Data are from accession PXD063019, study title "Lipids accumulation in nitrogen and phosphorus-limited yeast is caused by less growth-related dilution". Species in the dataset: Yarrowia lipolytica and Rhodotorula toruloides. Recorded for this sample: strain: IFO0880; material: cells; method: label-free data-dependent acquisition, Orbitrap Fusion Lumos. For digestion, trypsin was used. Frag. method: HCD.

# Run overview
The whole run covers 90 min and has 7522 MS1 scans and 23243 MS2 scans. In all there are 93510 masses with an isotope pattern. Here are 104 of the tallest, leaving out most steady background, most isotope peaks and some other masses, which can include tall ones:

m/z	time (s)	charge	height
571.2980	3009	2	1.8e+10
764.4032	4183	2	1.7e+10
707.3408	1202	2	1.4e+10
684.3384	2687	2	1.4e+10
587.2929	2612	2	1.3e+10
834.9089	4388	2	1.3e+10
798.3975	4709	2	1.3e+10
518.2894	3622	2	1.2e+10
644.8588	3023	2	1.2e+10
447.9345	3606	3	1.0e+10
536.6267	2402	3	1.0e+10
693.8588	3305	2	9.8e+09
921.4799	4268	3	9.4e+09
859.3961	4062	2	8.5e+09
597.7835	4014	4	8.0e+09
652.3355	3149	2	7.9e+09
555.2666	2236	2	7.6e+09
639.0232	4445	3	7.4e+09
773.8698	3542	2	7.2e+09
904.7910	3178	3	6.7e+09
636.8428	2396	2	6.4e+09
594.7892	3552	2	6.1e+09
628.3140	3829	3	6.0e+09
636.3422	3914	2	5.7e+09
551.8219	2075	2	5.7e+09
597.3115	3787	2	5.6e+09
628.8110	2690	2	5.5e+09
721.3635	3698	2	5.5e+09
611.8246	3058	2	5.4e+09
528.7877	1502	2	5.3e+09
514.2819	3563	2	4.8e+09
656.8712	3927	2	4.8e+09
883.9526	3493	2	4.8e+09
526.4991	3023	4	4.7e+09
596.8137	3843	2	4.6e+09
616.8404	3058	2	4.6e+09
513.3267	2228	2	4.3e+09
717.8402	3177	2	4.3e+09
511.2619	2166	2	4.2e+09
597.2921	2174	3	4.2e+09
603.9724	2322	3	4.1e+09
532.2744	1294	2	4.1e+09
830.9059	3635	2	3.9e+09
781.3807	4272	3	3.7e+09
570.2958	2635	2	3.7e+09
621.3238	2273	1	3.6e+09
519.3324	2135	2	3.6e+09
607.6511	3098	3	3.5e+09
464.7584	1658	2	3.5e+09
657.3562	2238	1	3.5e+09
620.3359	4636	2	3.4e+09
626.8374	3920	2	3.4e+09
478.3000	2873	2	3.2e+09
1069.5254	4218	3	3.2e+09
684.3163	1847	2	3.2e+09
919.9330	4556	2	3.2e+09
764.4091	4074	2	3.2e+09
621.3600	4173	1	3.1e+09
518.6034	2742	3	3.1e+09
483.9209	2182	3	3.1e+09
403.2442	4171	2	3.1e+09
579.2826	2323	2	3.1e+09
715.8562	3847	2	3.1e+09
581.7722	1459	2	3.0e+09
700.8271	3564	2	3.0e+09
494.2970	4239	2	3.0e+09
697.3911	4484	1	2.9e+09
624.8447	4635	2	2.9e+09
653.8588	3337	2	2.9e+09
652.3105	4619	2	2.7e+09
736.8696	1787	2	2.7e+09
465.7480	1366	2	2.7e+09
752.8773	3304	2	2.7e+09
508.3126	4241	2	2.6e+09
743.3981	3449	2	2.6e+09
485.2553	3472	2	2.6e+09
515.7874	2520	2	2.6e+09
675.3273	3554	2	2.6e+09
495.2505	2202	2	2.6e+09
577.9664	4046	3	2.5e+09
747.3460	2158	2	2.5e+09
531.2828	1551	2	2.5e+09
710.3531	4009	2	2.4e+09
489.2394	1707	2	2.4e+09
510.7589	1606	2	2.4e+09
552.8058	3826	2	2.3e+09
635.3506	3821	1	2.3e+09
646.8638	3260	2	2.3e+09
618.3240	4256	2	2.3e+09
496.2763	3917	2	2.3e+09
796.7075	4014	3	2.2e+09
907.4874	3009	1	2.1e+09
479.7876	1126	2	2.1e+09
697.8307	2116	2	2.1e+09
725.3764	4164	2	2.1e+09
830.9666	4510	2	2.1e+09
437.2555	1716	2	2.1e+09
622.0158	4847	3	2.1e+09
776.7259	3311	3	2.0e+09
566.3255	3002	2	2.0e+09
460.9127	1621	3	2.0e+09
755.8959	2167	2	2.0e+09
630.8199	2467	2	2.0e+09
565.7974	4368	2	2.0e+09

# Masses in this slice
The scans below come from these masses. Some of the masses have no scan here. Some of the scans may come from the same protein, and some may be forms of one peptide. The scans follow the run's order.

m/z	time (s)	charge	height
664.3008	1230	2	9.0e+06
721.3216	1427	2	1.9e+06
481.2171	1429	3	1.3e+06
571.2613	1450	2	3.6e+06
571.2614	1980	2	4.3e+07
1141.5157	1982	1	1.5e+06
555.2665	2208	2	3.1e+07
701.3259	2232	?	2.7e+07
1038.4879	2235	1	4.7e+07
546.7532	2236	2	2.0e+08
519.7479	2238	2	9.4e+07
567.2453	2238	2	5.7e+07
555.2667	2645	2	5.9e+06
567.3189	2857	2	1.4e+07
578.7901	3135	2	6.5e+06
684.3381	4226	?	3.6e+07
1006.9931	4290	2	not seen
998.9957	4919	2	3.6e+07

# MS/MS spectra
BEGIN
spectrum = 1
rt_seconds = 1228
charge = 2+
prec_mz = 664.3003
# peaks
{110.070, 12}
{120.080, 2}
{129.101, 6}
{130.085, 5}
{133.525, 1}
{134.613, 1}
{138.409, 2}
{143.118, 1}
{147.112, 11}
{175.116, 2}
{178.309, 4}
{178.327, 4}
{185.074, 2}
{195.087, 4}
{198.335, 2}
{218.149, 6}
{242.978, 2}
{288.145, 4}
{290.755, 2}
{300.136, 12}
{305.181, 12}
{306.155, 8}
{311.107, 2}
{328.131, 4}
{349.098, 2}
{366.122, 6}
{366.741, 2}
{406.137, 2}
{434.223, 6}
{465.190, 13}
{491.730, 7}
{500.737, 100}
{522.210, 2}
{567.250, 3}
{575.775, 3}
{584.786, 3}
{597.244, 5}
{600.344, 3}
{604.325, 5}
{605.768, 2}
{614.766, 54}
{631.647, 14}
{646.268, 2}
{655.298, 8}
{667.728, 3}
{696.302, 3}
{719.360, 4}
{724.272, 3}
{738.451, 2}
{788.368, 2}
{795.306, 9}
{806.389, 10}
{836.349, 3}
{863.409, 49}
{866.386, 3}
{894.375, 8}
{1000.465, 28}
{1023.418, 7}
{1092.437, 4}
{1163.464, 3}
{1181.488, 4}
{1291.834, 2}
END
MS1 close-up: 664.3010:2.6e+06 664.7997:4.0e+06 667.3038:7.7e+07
Putative IDs:
- VC(nem)HGSDAVESAK [very high]
Protein: Nucleoside diphosphate kinase (FGENESH: predicted gene_7.522, A0A0K3CM94)
Interpreted peaks: imm(H) (110.07), y1-H2O (129.10), y1-NH3 (130.09), y1 (147.11), int(HG) (195.09), y2 (218.15), a2 (300.14), y3 (305.18), b2 (328.13), int(C(nem)H) (366.12), y4 (434.22), b3 (465.19), y10-H2O++ (491.73), y10++ (500.74), b4 (522.21), y6 (604.33), y11++ (614.77), p-H2O++ (655.30), y7 (719.36), b6 (724.27), b7 (795.31), y8 (806.39), y9 (863.41), a8 (866.39), b8 (894.38), y10 (1000.47), b9 (1023.42), b10-H2O (1092.44), b11 (1181.49)

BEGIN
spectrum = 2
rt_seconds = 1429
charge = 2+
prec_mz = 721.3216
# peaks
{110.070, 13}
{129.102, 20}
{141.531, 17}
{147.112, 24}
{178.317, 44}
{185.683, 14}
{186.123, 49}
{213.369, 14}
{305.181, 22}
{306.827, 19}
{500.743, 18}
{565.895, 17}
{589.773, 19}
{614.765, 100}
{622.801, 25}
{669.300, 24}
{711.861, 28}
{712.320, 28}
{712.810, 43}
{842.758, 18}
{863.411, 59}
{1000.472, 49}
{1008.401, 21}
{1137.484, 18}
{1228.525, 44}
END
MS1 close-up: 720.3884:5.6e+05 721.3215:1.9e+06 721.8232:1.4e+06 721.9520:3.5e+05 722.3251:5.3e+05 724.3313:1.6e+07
Compared with scan 1, the neutral mass is about 114.04 Da heavier. Shared peaks include scan 1's y1, y3, y9, y10, y10++ and y11++.
Putative IDs:
- NVC(nem)HGSDAVESAK [very high]
Protein: Nucleoside diphosphate kinase (FGENESH: predicted gene_7.522, A0A0K3CM94)
Interpreted peaks: imm(H) (110.07), y1-H2O (129.10), y1 (147.11), a2 (186.12), y3 (305.18), y10++ (500.74), y11++ (614.77), p-H2O++ (712.32), p-NH3++ (712.81), y9 (863.41), y10 (1000.47), y11 (1228.53)

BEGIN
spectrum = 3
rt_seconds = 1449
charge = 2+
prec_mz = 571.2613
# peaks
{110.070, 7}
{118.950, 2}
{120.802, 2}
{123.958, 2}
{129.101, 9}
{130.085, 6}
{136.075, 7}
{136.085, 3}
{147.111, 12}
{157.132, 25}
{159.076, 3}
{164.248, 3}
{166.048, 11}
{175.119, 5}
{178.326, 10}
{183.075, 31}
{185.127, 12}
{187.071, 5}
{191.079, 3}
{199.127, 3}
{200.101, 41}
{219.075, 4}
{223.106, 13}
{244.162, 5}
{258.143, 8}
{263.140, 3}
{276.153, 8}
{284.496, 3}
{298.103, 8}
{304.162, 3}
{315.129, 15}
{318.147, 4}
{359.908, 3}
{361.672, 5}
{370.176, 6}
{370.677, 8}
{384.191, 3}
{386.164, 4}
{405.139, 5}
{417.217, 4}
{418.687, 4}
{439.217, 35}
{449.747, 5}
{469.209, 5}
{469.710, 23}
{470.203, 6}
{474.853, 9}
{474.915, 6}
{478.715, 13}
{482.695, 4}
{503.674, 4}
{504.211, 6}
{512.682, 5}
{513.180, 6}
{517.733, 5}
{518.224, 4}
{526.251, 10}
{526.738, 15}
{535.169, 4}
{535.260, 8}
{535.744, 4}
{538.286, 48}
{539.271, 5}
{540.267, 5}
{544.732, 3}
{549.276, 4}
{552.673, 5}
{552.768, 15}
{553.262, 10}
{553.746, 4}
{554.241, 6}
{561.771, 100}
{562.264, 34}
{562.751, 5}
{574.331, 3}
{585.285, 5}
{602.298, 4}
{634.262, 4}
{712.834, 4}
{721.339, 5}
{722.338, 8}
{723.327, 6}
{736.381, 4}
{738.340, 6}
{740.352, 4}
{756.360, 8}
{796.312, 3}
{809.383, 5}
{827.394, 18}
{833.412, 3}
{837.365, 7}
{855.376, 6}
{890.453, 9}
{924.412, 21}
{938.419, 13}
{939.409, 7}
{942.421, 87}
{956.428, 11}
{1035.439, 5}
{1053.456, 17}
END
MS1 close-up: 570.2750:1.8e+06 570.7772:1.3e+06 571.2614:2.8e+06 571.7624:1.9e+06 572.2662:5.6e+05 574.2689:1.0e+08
Putative IDs:
- AQDAW(diox)VYEK [high]
Protein: Nucleoside diphosphate kinase (FGENESH: predicted gene_7.522, A0A0K3CM94)
Interpreted peaks: y1-H2O (129.10), y1-NH3 (130.09), imm(Y) (136.08), y1 (147.11), int(DA-CO) (159.08), b2-NH3 (183.08), int(DA) (187.07), b2 (200.10), y2-H2O (258.14), int(VY) (263.14), y2 (276.15), b3-NH3 (298.10), b3 (315.13), b4 (386.16), int(DAW(diox)) (405.14), y3 (439.22), int(DAW(diox)V) (504.21), y8-H2O++ (526.74), y8++ (535.74), y4 (538.29), p-H2O++ (562.26), p-NH3++ (562.75), y5-H2O (738.34), y5 (756.36), y6-H2O (809.38), y6 (827.39), y7-H2O (924.41), y7 (942.42), y8-NH3 (1053.46)

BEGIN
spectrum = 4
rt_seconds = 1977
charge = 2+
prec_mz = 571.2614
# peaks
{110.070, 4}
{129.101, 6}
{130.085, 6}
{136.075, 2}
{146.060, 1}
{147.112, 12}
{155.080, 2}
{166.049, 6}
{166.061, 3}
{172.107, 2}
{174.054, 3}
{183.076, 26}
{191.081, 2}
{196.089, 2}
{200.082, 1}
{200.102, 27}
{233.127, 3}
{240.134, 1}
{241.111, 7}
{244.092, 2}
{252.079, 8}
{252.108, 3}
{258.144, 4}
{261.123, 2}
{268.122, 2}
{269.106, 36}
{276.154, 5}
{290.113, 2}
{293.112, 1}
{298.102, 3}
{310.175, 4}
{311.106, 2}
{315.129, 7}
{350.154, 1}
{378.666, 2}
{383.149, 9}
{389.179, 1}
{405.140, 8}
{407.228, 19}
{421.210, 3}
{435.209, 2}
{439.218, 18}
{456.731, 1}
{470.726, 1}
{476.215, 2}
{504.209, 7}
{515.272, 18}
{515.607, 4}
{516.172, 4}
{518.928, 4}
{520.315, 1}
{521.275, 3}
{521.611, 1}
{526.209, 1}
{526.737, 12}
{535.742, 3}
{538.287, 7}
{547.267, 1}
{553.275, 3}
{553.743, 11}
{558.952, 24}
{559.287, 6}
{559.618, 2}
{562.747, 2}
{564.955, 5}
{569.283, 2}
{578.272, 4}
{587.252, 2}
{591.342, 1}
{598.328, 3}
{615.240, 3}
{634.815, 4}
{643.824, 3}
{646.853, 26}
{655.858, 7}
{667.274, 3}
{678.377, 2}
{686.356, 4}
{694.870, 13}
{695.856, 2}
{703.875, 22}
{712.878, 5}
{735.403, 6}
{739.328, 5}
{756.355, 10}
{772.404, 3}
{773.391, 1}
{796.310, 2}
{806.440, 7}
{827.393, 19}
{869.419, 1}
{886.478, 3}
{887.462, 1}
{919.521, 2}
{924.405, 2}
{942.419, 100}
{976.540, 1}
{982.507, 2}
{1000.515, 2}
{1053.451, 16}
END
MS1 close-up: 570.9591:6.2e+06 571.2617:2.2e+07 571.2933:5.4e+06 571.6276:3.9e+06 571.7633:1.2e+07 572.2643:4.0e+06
Same precursor as scan 3, but 9 min later. Recurring here: that scan's y1, y2, y3, y4, y5, y6, y7 and y8++.
Putative IDs:
- AQDAW(diox)VYEK [high]
Protein: Nucleoside diphosphate kinase (FGENESH: predicted gene_7.522, A0A0K3CM94)
Interpreted peaks: y1-H2O (129.10), y1-NH3 (130.09), imm(Y) (136.08), y1 (147.11), a2 (172.11), b2-NH3 (183.08), b2 (200.10), int(QD) (244.09), y2-H2O (258.14), y2 (276.15), int(AW(diox)) (290.11), int(YE) (293.11), b3-NH3 (298.10), b3 (315.13), int(AW(diox)V) (389.18), int(DAW(diox)) (405.14), y3-H2O (421.21), y3 (439.22), int(DAW(diox)V) (504.21), y8-H2O++ (526.74), y8++ (535.74), y4 (538.29), p-NH3++ (562.75), y5-NH3 (739.33), y5 (756.36), y6 (827.39), y7-H2O (924.41), y7 (942.42), y8-NH3 (1053.45)

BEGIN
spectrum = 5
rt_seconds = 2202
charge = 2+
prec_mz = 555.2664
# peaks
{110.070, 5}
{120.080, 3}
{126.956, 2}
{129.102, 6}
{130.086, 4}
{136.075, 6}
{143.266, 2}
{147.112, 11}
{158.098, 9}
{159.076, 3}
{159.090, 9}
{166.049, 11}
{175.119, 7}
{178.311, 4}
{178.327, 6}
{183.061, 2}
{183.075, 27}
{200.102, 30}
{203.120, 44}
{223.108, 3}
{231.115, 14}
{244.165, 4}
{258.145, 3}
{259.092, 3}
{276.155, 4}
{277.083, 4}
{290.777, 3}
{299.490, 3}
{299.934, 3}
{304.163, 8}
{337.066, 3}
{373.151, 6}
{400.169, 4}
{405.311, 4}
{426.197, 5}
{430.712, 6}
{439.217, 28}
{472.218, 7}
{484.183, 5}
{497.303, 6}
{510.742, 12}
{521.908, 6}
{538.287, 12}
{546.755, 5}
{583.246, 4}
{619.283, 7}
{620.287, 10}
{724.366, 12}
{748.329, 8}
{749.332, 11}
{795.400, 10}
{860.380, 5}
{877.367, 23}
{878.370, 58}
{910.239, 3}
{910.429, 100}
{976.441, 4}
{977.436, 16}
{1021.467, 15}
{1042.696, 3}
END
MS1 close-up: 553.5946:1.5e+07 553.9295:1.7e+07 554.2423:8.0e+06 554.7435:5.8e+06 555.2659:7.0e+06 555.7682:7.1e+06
Relative to scan 3, this peptide measures about 31.99 Da lighter. The peaks in common include scan 3's b2, y1, y2, y3 and y4. Shifted by that mass: scan 3's y5 to 724.37, y6 to 795.40, y7 to 910.43.
Putative IDs:
- AQDAWVYEK [very high]
Protein: Nucleoside diphosphate kinase (FGENESH: predicted gene_7.522, A0A0K3CM94)
Interpreted peaks: y1-H2O (129.10), y1-NH3 (130.09), imm(Y) (136.08), y1 (147.11), imm(W) (159.09), b2-NH3 (183.08), b2 (200.10), y2-H2O (258.15), y2 (276.16), int(DAW) (373.15), y3 (439.22), int(DAWV) (472.22), y8-H2O++ (510.74), y4 (538.29), p-NH3++ (546.76), y5 (724.37), y6 (795.40), y7 (910.43), y8-NH3 (1021.47)
Probably co-isolated: MVEEWEER, charge 2, m/z 554.24; its peaks: y1 (175.12), b2 (231.12), y2 (304.16), y4 (619.28), y5 (748.33), y6 (877.37), y7 (976.44)

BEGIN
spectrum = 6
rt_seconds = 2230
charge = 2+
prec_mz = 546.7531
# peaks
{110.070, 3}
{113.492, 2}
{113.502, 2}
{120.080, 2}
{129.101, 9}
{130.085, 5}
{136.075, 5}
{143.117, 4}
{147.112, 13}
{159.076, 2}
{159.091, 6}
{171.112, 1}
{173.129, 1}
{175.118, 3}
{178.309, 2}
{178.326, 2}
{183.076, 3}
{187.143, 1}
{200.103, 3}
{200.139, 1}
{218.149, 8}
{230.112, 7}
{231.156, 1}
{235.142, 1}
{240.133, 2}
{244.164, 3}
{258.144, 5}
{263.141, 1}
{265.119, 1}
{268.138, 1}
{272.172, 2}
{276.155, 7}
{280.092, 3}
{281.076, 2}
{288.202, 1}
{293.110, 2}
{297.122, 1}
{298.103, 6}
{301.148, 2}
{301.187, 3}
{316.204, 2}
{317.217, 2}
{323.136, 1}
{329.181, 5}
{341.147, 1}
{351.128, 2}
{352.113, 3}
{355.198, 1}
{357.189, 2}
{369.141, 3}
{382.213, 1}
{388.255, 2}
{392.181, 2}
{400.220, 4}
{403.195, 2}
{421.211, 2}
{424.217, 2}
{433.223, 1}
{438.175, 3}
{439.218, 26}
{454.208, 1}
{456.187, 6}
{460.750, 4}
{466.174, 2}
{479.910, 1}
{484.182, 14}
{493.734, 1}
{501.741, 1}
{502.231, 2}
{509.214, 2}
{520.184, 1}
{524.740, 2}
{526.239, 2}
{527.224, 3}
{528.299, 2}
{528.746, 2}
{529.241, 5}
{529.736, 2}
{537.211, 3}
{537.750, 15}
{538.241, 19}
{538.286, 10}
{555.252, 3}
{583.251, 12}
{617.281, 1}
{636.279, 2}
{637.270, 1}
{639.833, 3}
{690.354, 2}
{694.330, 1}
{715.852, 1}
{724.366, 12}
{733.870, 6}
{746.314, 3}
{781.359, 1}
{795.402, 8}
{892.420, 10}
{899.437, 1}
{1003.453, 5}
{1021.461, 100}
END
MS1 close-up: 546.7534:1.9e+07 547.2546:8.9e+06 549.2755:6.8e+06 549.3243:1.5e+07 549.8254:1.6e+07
Against scan 5, this peptide measures about 17.03 Da lighter. Shared peaks include scan 5's y1, y2, y3, y4, y5 and y6. Moved by the same mass: scan 5's b2 to 183.08.
Putative IDs:
- AQ(-nh3)DAWVYEK [moderate]
Protein: Nucleoside diphosphate kinase (FGENESH: predicted gene_7.522, A0A0K3CM94), if the peptide is right
Interpreted peaks: y1-H2O (129.10), y1-NH3 (130.09), imm(Y) (136.08), y1 (147.11), imm(W) (159.09), b2 (183.08), int(VY-CO) (235.14), y2-H2O (258.14), int(VY) (263.14), int(YE-CO) (265.12), y2 (276.16), b3-H2O (280.09), b3-NH3 (281.08), int(YE) (293.11), b3 (298.10), a4 (341.15), b4-H2O (351.13), b4-NH3 (352.11), int(AWV) (357.19), b4 (369.14), int(VYE) (392.18), y3-H2O (421.21), y3 (439.22), int(Q(-nh3)DAW) (484.18), y8-H2O++ (502.23), b5-H2O (537.21), p-H2O++ (537.75), p-NH3++ (538.24), y4 (538.29), b6-H2O (636.28), y5 (724.37), y6 (795.40), y7-H2O (892.42), y8-H2O (1003.45), y8 (1021.46)

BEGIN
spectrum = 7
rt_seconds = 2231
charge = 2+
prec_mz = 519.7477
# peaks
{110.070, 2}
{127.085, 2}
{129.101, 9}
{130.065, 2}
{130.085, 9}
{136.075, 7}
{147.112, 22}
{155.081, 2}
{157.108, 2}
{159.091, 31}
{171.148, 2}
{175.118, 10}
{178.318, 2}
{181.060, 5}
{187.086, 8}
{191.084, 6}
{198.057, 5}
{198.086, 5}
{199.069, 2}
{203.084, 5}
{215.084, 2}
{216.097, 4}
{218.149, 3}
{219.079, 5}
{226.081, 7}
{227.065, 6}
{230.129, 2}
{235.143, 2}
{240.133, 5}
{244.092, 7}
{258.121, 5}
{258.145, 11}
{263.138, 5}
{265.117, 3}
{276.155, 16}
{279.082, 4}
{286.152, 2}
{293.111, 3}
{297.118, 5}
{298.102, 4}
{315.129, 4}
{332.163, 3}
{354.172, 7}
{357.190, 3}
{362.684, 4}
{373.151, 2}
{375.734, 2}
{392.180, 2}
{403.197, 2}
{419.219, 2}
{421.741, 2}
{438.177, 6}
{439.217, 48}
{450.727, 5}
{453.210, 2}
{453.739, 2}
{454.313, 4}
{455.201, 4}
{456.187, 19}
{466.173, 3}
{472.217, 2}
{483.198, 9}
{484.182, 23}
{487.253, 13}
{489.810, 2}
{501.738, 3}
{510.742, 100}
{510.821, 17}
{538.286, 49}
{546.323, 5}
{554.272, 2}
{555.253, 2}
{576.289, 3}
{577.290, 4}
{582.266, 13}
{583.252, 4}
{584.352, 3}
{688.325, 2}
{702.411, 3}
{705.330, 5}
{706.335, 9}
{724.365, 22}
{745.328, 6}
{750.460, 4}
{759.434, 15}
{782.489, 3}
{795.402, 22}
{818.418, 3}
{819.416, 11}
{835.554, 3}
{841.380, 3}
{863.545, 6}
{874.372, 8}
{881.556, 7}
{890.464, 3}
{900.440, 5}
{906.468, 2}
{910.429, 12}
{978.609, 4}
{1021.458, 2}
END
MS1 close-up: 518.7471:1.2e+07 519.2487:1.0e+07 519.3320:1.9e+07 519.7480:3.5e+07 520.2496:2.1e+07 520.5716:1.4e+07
Against scan 5, the neutral mass is about 71.04 Da lighter. Recurring here: scan 5's y1, y2, y3, y4, y5, y6 and y7.
Putative IDs:
- QDAWVYEK [very high]
Protein: Nucleoside diphosphate kinase (FGENESH: predicted gene_7.522, A0A0K3CM94)
Interpreted peaks: y1-H2O (129.10), y1-NH3 (130.09), imm(Y) (136.08), y1 (147.11), imm(W) (159.09), a2 (216.10), b2-H2O (226.08), b2-NH3 (227.07), int(AW-CO) (230.13), int(VY-CO) (235.14), b2 (244.09), int(AW) (258.12), y2-H2O (258.15), int(VY) (263.14), int(YE-CO) (265.12), y2 (276.16), int(WV) (286.15), int(YE) (293.11), b3-H2O (297.12), b3-NH3 (298.10), b3 (315.13), y5-NH3++ (354.17), int(AWV) (357.19), y5++ (362.68), int(DAW) (373.15), int(VYE) (392.18), y3 (439.22), int(DAWV) (472.22), b4-H2O (483.20), b4-NH3 (484.18), p-H2O++ (510.74), y4 (538.29), b5-H2O (582.27), b5-NH3 (583.25), y5 (724.37), b6-H2O (745.33), y6 (795.40), b7-H2O (874.37), y7 (910.43)

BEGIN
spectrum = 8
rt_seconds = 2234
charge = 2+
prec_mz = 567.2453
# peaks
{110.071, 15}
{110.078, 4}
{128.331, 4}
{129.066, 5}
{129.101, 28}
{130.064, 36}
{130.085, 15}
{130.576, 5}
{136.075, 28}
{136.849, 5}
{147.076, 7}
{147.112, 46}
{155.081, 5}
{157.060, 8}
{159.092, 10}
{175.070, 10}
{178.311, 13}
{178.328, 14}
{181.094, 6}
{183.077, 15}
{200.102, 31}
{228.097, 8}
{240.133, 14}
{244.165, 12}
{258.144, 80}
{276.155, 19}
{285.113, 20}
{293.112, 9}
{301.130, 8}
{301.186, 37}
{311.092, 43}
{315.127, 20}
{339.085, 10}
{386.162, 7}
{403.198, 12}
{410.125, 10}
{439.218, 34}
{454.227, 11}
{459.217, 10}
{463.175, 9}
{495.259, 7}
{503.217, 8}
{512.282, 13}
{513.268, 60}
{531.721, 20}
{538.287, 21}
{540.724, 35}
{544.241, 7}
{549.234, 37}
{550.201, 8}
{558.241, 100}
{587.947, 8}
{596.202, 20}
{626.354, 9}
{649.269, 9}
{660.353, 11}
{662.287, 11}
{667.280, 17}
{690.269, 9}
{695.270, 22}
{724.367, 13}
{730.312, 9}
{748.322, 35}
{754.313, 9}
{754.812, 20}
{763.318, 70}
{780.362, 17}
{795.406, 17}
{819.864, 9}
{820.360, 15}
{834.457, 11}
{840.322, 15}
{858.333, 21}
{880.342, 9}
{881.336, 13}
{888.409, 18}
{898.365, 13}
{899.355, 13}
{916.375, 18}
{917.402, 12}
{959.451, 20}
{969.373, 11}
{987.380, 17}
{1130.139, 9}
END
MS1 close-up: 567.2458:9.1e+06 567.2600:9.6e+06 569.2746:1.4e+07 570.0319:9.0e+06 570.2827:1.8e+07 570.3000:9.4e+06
Relative to scan 5, the neutral mass is about 23.96 Da heavier. The peaks in common include scan 5's b2, y1, y2, y3, y4, y5 and y6.
Putative IDs:
- AQDAWVYEK + an aluminium ion in place of three protons (+23.958 Da) (site open) [high]
Protein: Nucleoside diphosphate kinase (FGENESH: predicted gene_7.522, A0A0K3CM94)
Interpreted peaks: y1-H2O (129.10), y1-NH3 (130.09), imm(Y) (136.08), y1 (147.11), imm(W) (159.09), b2-NH3 (183.08), b2 (200.10), y2-H2O (258.14), y2 (276.16), int(YE) (293.11), a3 (311.09), b3 (339.09), b4 (410.13), y3 (439.22), y8++ (531.72), y4 (538.29), p-H2O++ (558.24), b5 (596.20), a6 (667.28), b6 (695.27), y5 (724.37), y6 (795.41), b7-H2O (840.32), b7 (858.33), y7-H2O (916.38), b8-H2O (969.37), b8 (987.38)

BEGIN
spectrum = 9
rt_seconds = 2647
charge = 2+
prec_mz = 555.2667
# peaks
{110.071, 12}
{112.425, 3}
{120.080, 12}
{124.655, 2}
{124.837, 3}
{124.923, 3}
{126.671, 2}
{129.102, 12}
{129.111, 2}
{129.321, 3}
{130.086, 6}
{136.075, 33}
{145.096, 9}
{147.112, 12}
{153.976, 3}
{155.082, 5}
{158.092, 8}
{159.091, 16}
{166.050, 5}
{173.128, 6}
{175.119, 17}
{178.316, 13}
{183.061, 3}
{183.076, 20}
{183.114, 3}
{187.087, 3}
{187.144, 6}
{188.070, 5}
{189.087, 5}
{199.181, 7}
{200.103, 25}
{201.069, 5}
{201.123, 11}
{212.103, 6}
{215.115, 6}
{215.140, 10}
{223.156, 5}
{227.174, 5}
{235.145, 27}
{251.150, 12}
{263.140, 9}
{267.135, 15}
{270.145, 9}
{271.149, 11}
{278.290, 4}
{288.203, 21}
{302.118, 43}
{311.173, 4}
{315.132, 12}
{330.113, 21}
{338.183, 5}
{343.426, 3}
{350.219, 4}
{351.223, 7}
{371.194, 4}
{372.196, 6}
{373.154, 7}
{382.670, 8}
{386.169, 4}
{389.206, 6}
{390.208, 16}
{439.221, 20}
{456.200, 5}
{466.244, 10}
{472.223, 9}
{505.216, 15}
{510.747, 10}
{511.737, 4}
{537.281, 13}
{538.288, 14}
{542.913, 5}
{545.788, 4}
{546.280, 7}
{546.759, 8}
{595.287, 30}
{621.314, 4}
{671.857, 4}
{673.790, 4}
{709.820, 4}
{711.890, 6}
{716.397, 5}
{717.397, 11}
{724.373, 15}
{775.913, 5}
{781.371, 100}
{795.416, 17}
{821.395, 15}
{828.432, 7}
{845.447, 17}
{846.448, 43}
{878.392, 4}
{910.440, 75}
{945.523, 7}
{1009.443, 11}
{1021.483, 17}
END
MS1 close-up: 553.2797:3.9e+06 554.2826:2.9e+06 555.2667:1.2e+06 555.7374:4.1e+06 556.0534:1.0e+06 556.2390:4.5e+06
The same precursor as scan 5, but 7 min later. Recurring here: scan 5's b2, y1, y3, y4, y5, y6 and y7.
Putative IDs:
- AQDAWVYEK [very high]
Protein: Nucleoside diphosphate kinase (FGENESH: predicted gene_7.522, A0A0K3CM94)
Interpreted peaks: y1-H2O (129.10), y1-NH3 (130.09), imm(Y) (136.08), y1 (147.11), imm(W) (159.09), b2-NH3 (183.08), b2 (200.10), b3 (315.13), int(DAW) (373.15), b4 (386.17), y6-H2O++ (389.21), y3 (439.22), int(DAWV) (472.22), y8-H2O++ (510.75), y4 (538.29), p-NH3++ (546.76), y5 (724.37), y6 (795.42), y7 (910.44), y8-NH3 (1021.48)

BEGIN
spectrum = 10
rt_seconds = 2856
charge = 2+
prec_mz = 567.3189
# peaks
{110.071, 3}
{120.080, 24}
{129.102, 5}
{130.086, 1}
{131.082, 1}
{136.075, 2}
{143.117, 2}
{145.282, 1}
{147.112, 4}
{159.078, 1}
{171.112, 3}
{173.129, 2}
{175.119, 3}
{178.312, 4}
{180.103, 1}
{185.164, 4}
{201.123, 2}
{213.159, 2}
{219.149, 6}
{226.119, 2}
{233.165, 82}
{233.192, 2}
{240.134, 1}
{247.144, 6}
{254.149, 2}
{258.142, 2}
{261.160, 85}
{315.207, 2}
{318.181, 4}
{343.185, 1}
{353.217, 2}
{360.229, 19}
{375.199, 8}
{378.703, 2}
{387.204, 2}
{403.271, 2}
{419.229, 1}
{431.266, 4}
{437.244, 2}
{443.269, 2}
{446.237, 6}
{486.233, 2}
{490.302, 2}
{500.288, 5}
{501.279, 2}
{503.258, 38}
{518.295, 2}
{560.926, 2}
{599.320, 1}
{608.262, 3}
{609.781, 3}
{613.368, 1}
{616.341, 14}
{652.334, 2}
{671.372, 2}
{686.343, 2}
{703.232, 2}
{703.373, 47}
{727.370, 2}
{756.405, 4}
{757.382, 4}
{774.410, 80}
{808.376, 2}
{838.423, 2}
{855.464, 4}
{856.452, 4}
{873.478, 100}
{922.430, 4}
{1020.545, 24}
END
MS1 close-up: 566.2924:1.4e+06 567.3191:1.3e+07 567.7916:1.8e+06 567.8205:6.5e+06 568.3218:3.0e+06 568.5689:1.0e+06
Putative IDs:
- IFVASIGANNK [very high]
Protein: RHTO0S21e02608g1_1 (RHTO0S_21e02608g, A0A061BLX1)
Interpreted peaks: imm(F) (120.08), y1-H2O (129.10), y1-NH3 (130.09), int(AS-CO) (131.08), int(VA-CO) (143.12), y1 (147.11), int(AS) (159.08), int(VA) (171.11), int(SI-CO) (173.13), int(SI) (201.12), int(FV-CO) (219.15), a2 (233.17), int(FV) (247.14), b2 (261.16), int(FVA) (318.18), y7-H2O++ (343.19), b3 (360.23), y3 (375.20), y8-H2O++ (378.70), a4 (403.27), b4 (431.27), y9++ (437.24), y4 (446.24), y5-NH3 (486.23), a5 (490.30), b5-H2O (500.29), y5 (503.26), b5 (518.30), y6-NH3 (599.32), b6-H2O (613.37), y6 (616.34), y7-NH3 (686.34), y7 (703.37), y8-H2O (756.41), y8-NH3 (757.38), y8 (774.41), b9-H2O (855.46), b9-NH3 (856.45), b9 (873.48), y10 (1020.55)

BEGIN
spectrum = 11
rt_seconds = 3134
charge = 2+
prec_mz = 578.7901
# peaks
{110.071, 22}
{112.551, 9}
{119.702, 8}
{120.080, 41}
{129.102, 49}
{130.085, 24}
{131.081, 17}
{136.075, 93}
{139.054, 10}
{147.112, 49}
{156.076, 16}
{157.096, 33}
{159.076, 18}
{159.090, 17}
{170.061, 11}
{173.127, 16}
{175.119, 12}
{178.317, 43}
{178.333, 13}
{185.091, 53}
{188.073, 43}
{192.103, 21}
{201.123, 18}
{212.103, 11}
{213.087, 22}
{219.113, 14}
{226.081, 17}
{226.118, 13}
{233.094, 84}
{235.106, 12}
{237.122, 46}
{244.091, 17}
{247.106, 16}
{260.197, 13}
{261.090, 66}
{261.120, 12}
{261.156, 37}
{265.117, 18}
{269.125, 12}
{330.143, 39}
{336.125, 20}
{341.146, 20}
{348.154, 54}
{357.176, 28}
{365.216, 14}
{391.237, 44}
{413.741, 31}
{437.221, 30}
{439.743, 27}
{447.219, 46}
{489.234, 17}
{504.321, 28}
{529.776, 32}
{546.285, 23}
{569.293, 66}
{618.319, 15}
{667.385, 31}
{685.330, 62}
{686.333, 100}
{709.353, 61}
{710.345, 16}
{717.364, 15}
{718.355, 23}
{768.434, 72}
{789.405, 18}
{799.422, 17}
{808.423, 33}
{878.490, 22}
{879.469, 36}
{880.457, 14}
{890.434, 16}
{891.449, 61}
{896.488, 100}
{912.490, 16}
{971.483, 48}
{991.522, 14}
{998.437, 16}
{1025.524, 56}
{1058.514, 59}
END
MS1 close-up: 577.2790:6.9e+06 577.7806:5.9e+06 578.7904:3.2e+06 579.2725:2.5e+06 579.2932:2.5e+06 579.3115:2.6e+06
Putative IDs:
- MEQTYIMIK [very high]
Protein: Nucleoside diphosphate kinase (FGENESH: predicted gene_7.522, A0A0K3CM94)
Interpreted peaks: y1-H2O (129.10), y1-NH3 (130.09), imm(Y) (136.08), y1 (147.11), a2 (233.09), y2 (260.20), b2 (261.09), y3 (391.24), y7-H2O++ (439.74), y4 (504.32), y5 (667.39), y6 (768.43), y7-H2O (878.49), y7-NH3 (879.47), y7 (896.49), y8 (1025.52)

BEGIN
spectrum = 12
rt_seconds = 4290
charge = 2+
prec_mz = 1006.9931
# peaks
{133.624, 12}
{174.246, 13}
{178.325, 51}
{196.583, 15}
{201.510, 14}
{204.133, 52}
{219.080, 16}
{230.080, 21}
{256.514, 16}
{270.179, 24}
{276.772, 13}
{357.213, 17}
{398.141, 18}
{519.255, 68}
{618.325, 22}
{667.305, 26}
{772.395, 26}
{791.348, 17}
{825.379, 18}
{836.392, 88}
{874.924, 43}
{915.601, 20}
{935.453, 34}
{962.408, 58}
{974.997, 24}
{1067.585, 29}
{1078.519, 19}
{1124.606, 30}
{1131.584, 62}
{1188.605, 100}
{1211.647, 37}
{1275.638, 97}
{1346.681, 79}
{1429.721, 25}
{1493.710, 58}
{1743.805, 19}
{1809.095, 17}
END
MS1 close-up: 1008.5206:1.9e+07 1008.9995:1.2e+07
Putative IDs:
- GLVSYM(ox)ASGPVVAM(ox)VWEGK [very high]
Protein: Nucleoside diphosphate kinase (FGENESH: predicted gene_7.522, A0A0K3CM94)
Interpreted peaks: y2 (204.13), int(M(ox)A) (219.08), b3 (270.18), b4 (357.21), y4 (519.26), y5 (618.33), b6 (667.31), y7-CH4SO (772.40), b8 (825.38), y7 (836.39), p-CH4SO++ (975.00), y10-CH4SO (1067.59), b11 (1078.52), y11-CH4SO (1124.61), y10 (1131.58), y11 (1188.61), y12 (1275.64), y13 (1346.68), y14 (1493.71), y16 (1743.81)

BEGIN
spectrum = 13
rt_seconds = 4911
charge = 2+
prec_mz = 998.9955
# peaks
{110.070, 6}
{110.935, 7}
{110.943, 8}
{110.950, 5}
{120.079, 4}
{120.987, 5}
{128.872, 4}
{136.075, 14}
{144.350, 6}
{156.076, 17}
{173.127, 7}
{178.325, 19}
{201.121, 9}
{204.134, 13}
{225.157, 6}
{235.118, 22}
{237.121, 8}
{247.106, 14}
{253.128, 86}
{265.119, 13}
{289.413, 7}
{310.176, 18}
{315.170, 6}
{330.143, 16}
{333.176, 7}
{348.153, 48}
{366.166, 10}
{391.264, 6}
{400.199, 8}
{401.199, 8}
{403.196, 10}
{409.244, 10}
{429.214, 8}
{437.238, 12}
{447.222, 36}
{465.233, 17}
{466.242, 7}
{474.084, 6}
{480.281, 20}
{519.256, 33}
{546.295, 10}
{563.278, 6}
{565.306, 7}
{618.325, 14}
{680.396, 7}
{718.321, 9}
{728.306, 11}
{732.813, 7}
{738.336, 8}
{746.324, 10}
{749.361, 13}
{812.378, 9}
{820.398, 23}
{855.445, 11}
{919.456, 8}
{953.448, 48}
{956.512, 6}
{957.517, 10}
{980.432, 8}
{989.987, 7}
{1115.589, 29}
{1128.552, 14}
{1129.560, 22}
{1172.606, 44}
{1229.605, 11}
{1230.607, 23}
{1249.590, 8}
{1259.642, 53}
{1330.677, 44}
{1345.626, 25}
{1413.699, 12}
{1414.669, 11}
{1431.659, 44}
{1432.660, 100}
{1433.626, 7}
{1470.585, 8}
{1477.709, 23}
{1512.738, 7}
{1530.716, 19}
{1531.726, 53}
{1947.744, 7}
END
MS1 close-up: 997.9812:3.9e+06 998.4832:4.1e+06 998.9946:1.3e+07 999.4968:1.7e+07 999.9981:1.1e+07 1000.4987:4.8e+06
Relative to scan 12, the neutral mass is about 16.00 Da lighter. Shared peaks include that scan's y2, y4 and y5. Moved by the same mass: that scan's y7 to 820.40, y10 to 1115.59, y11 to 1172.61, y12 to 1259.64, y13 to 1330.68.
Putative IDs:
- GLVSYM(ox)ASGPVVAMVWEGK [very high]
Protein: Nucleoside diphosphate kinase (FGENESH: predicted gene_7.522, A0A0K3CM94)
Interpreted peaks: imm(Y) (136.08), y2 (204.13), y3 (333.18), y4 (519.26), y5 (618.33), y6 (749.36), y15-NH3++ (812.38), y7 (820.40), p-H2O++ (989.99), y10 (1115.59), y11 (1172.61), b13-H2O (1230.61), y12 (1259.64), y13 (1330.68), y14 (1477.71)

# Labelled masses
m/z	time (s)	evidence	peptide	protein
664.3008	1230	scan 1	VC(nem)HGSDAVESAK	Nucleoside diphosphate kinase (A0A0K3CM94)
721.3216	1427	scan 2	NVC(nem)HGSDAVESAK	Nucleoside diphosphate kinase (A0A0K3CM94)
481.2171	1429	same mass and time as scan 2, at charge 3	NVC(nem)HGSDAVESAK	Nucleoside diphosphate kinase (A0A0K3CM94)
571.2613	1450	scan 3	AQDAW(diox)VYEK	Nucleoside diphosphate kinase (A0A0K3CM94)
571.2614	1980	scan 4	AQDAW(diox)VYEK	Nucleoside diphosphate kinase (A0A0K3CM94)
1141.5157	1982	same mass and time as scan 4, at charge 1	AQDAW(diox)VYEK	Nucleoside diphosphate kinase (A0A0K3CM94)
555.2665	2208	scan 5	AQDAWVYEK	Nucleoside diphosphate kinase (A0A0K3CM94)
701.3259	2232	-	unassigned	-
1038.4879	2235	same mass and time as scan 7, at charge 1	QDAWVYEK	Nucleoside diphosphate kinase (A0A0K3CM94)
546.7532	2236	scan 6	AQ(-nh3)DAWVYEK (uncertain)	Nucleoside diphosphate kinase (A0A0K3CM94), if the peptide is right
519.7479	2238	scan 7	QDAWVYEK	Nucleoside diphosphate kinase (A0A0K3CM94)
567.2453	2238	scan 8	AQDAWVYEK with an aluminium ion in place of three protons (+23.958 Da) (unlocalised)	Nucleoside diphosphate kinase (A0A0K3CM94)
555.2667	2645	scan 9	AQDAWVYEK	Nucleoside diphosphate kinase (A0A0K3CM94)
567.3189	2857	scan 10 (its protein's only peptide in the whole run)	IFVASIGANNK	RHTO0S21e02608g1_1 (A0A061BLX1) (rests on one peptide)
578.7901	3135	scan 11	MEQTYIMIK	Nucleoside diphosphate kinase (A0A0K3CM94)
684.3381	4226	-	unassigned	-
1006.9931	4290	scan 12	GLVSYM(ox)ASGPVVAM(ox)VWEGK	Nucleoside diphosphate kinase (A0A0K3CM94)
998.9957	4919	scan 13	GLVSYM(ox)ASGPVVAMVWEGK	Nucleoside diphosphate kinase (A0A0K3CM94)

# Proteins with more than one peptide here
- Scans 1, 2, 3, 4, 5, 7, 8, 9, 11, 12 and 13: 6 peptides of Nucleoside diphosphate kinase (FGENESH: predicted gene_7.522, A0A0K3CM94). These scans cover residues 1-9, 60-78, 112-124 and 141-149 of its 149 residues. Scan 6 may belong here too.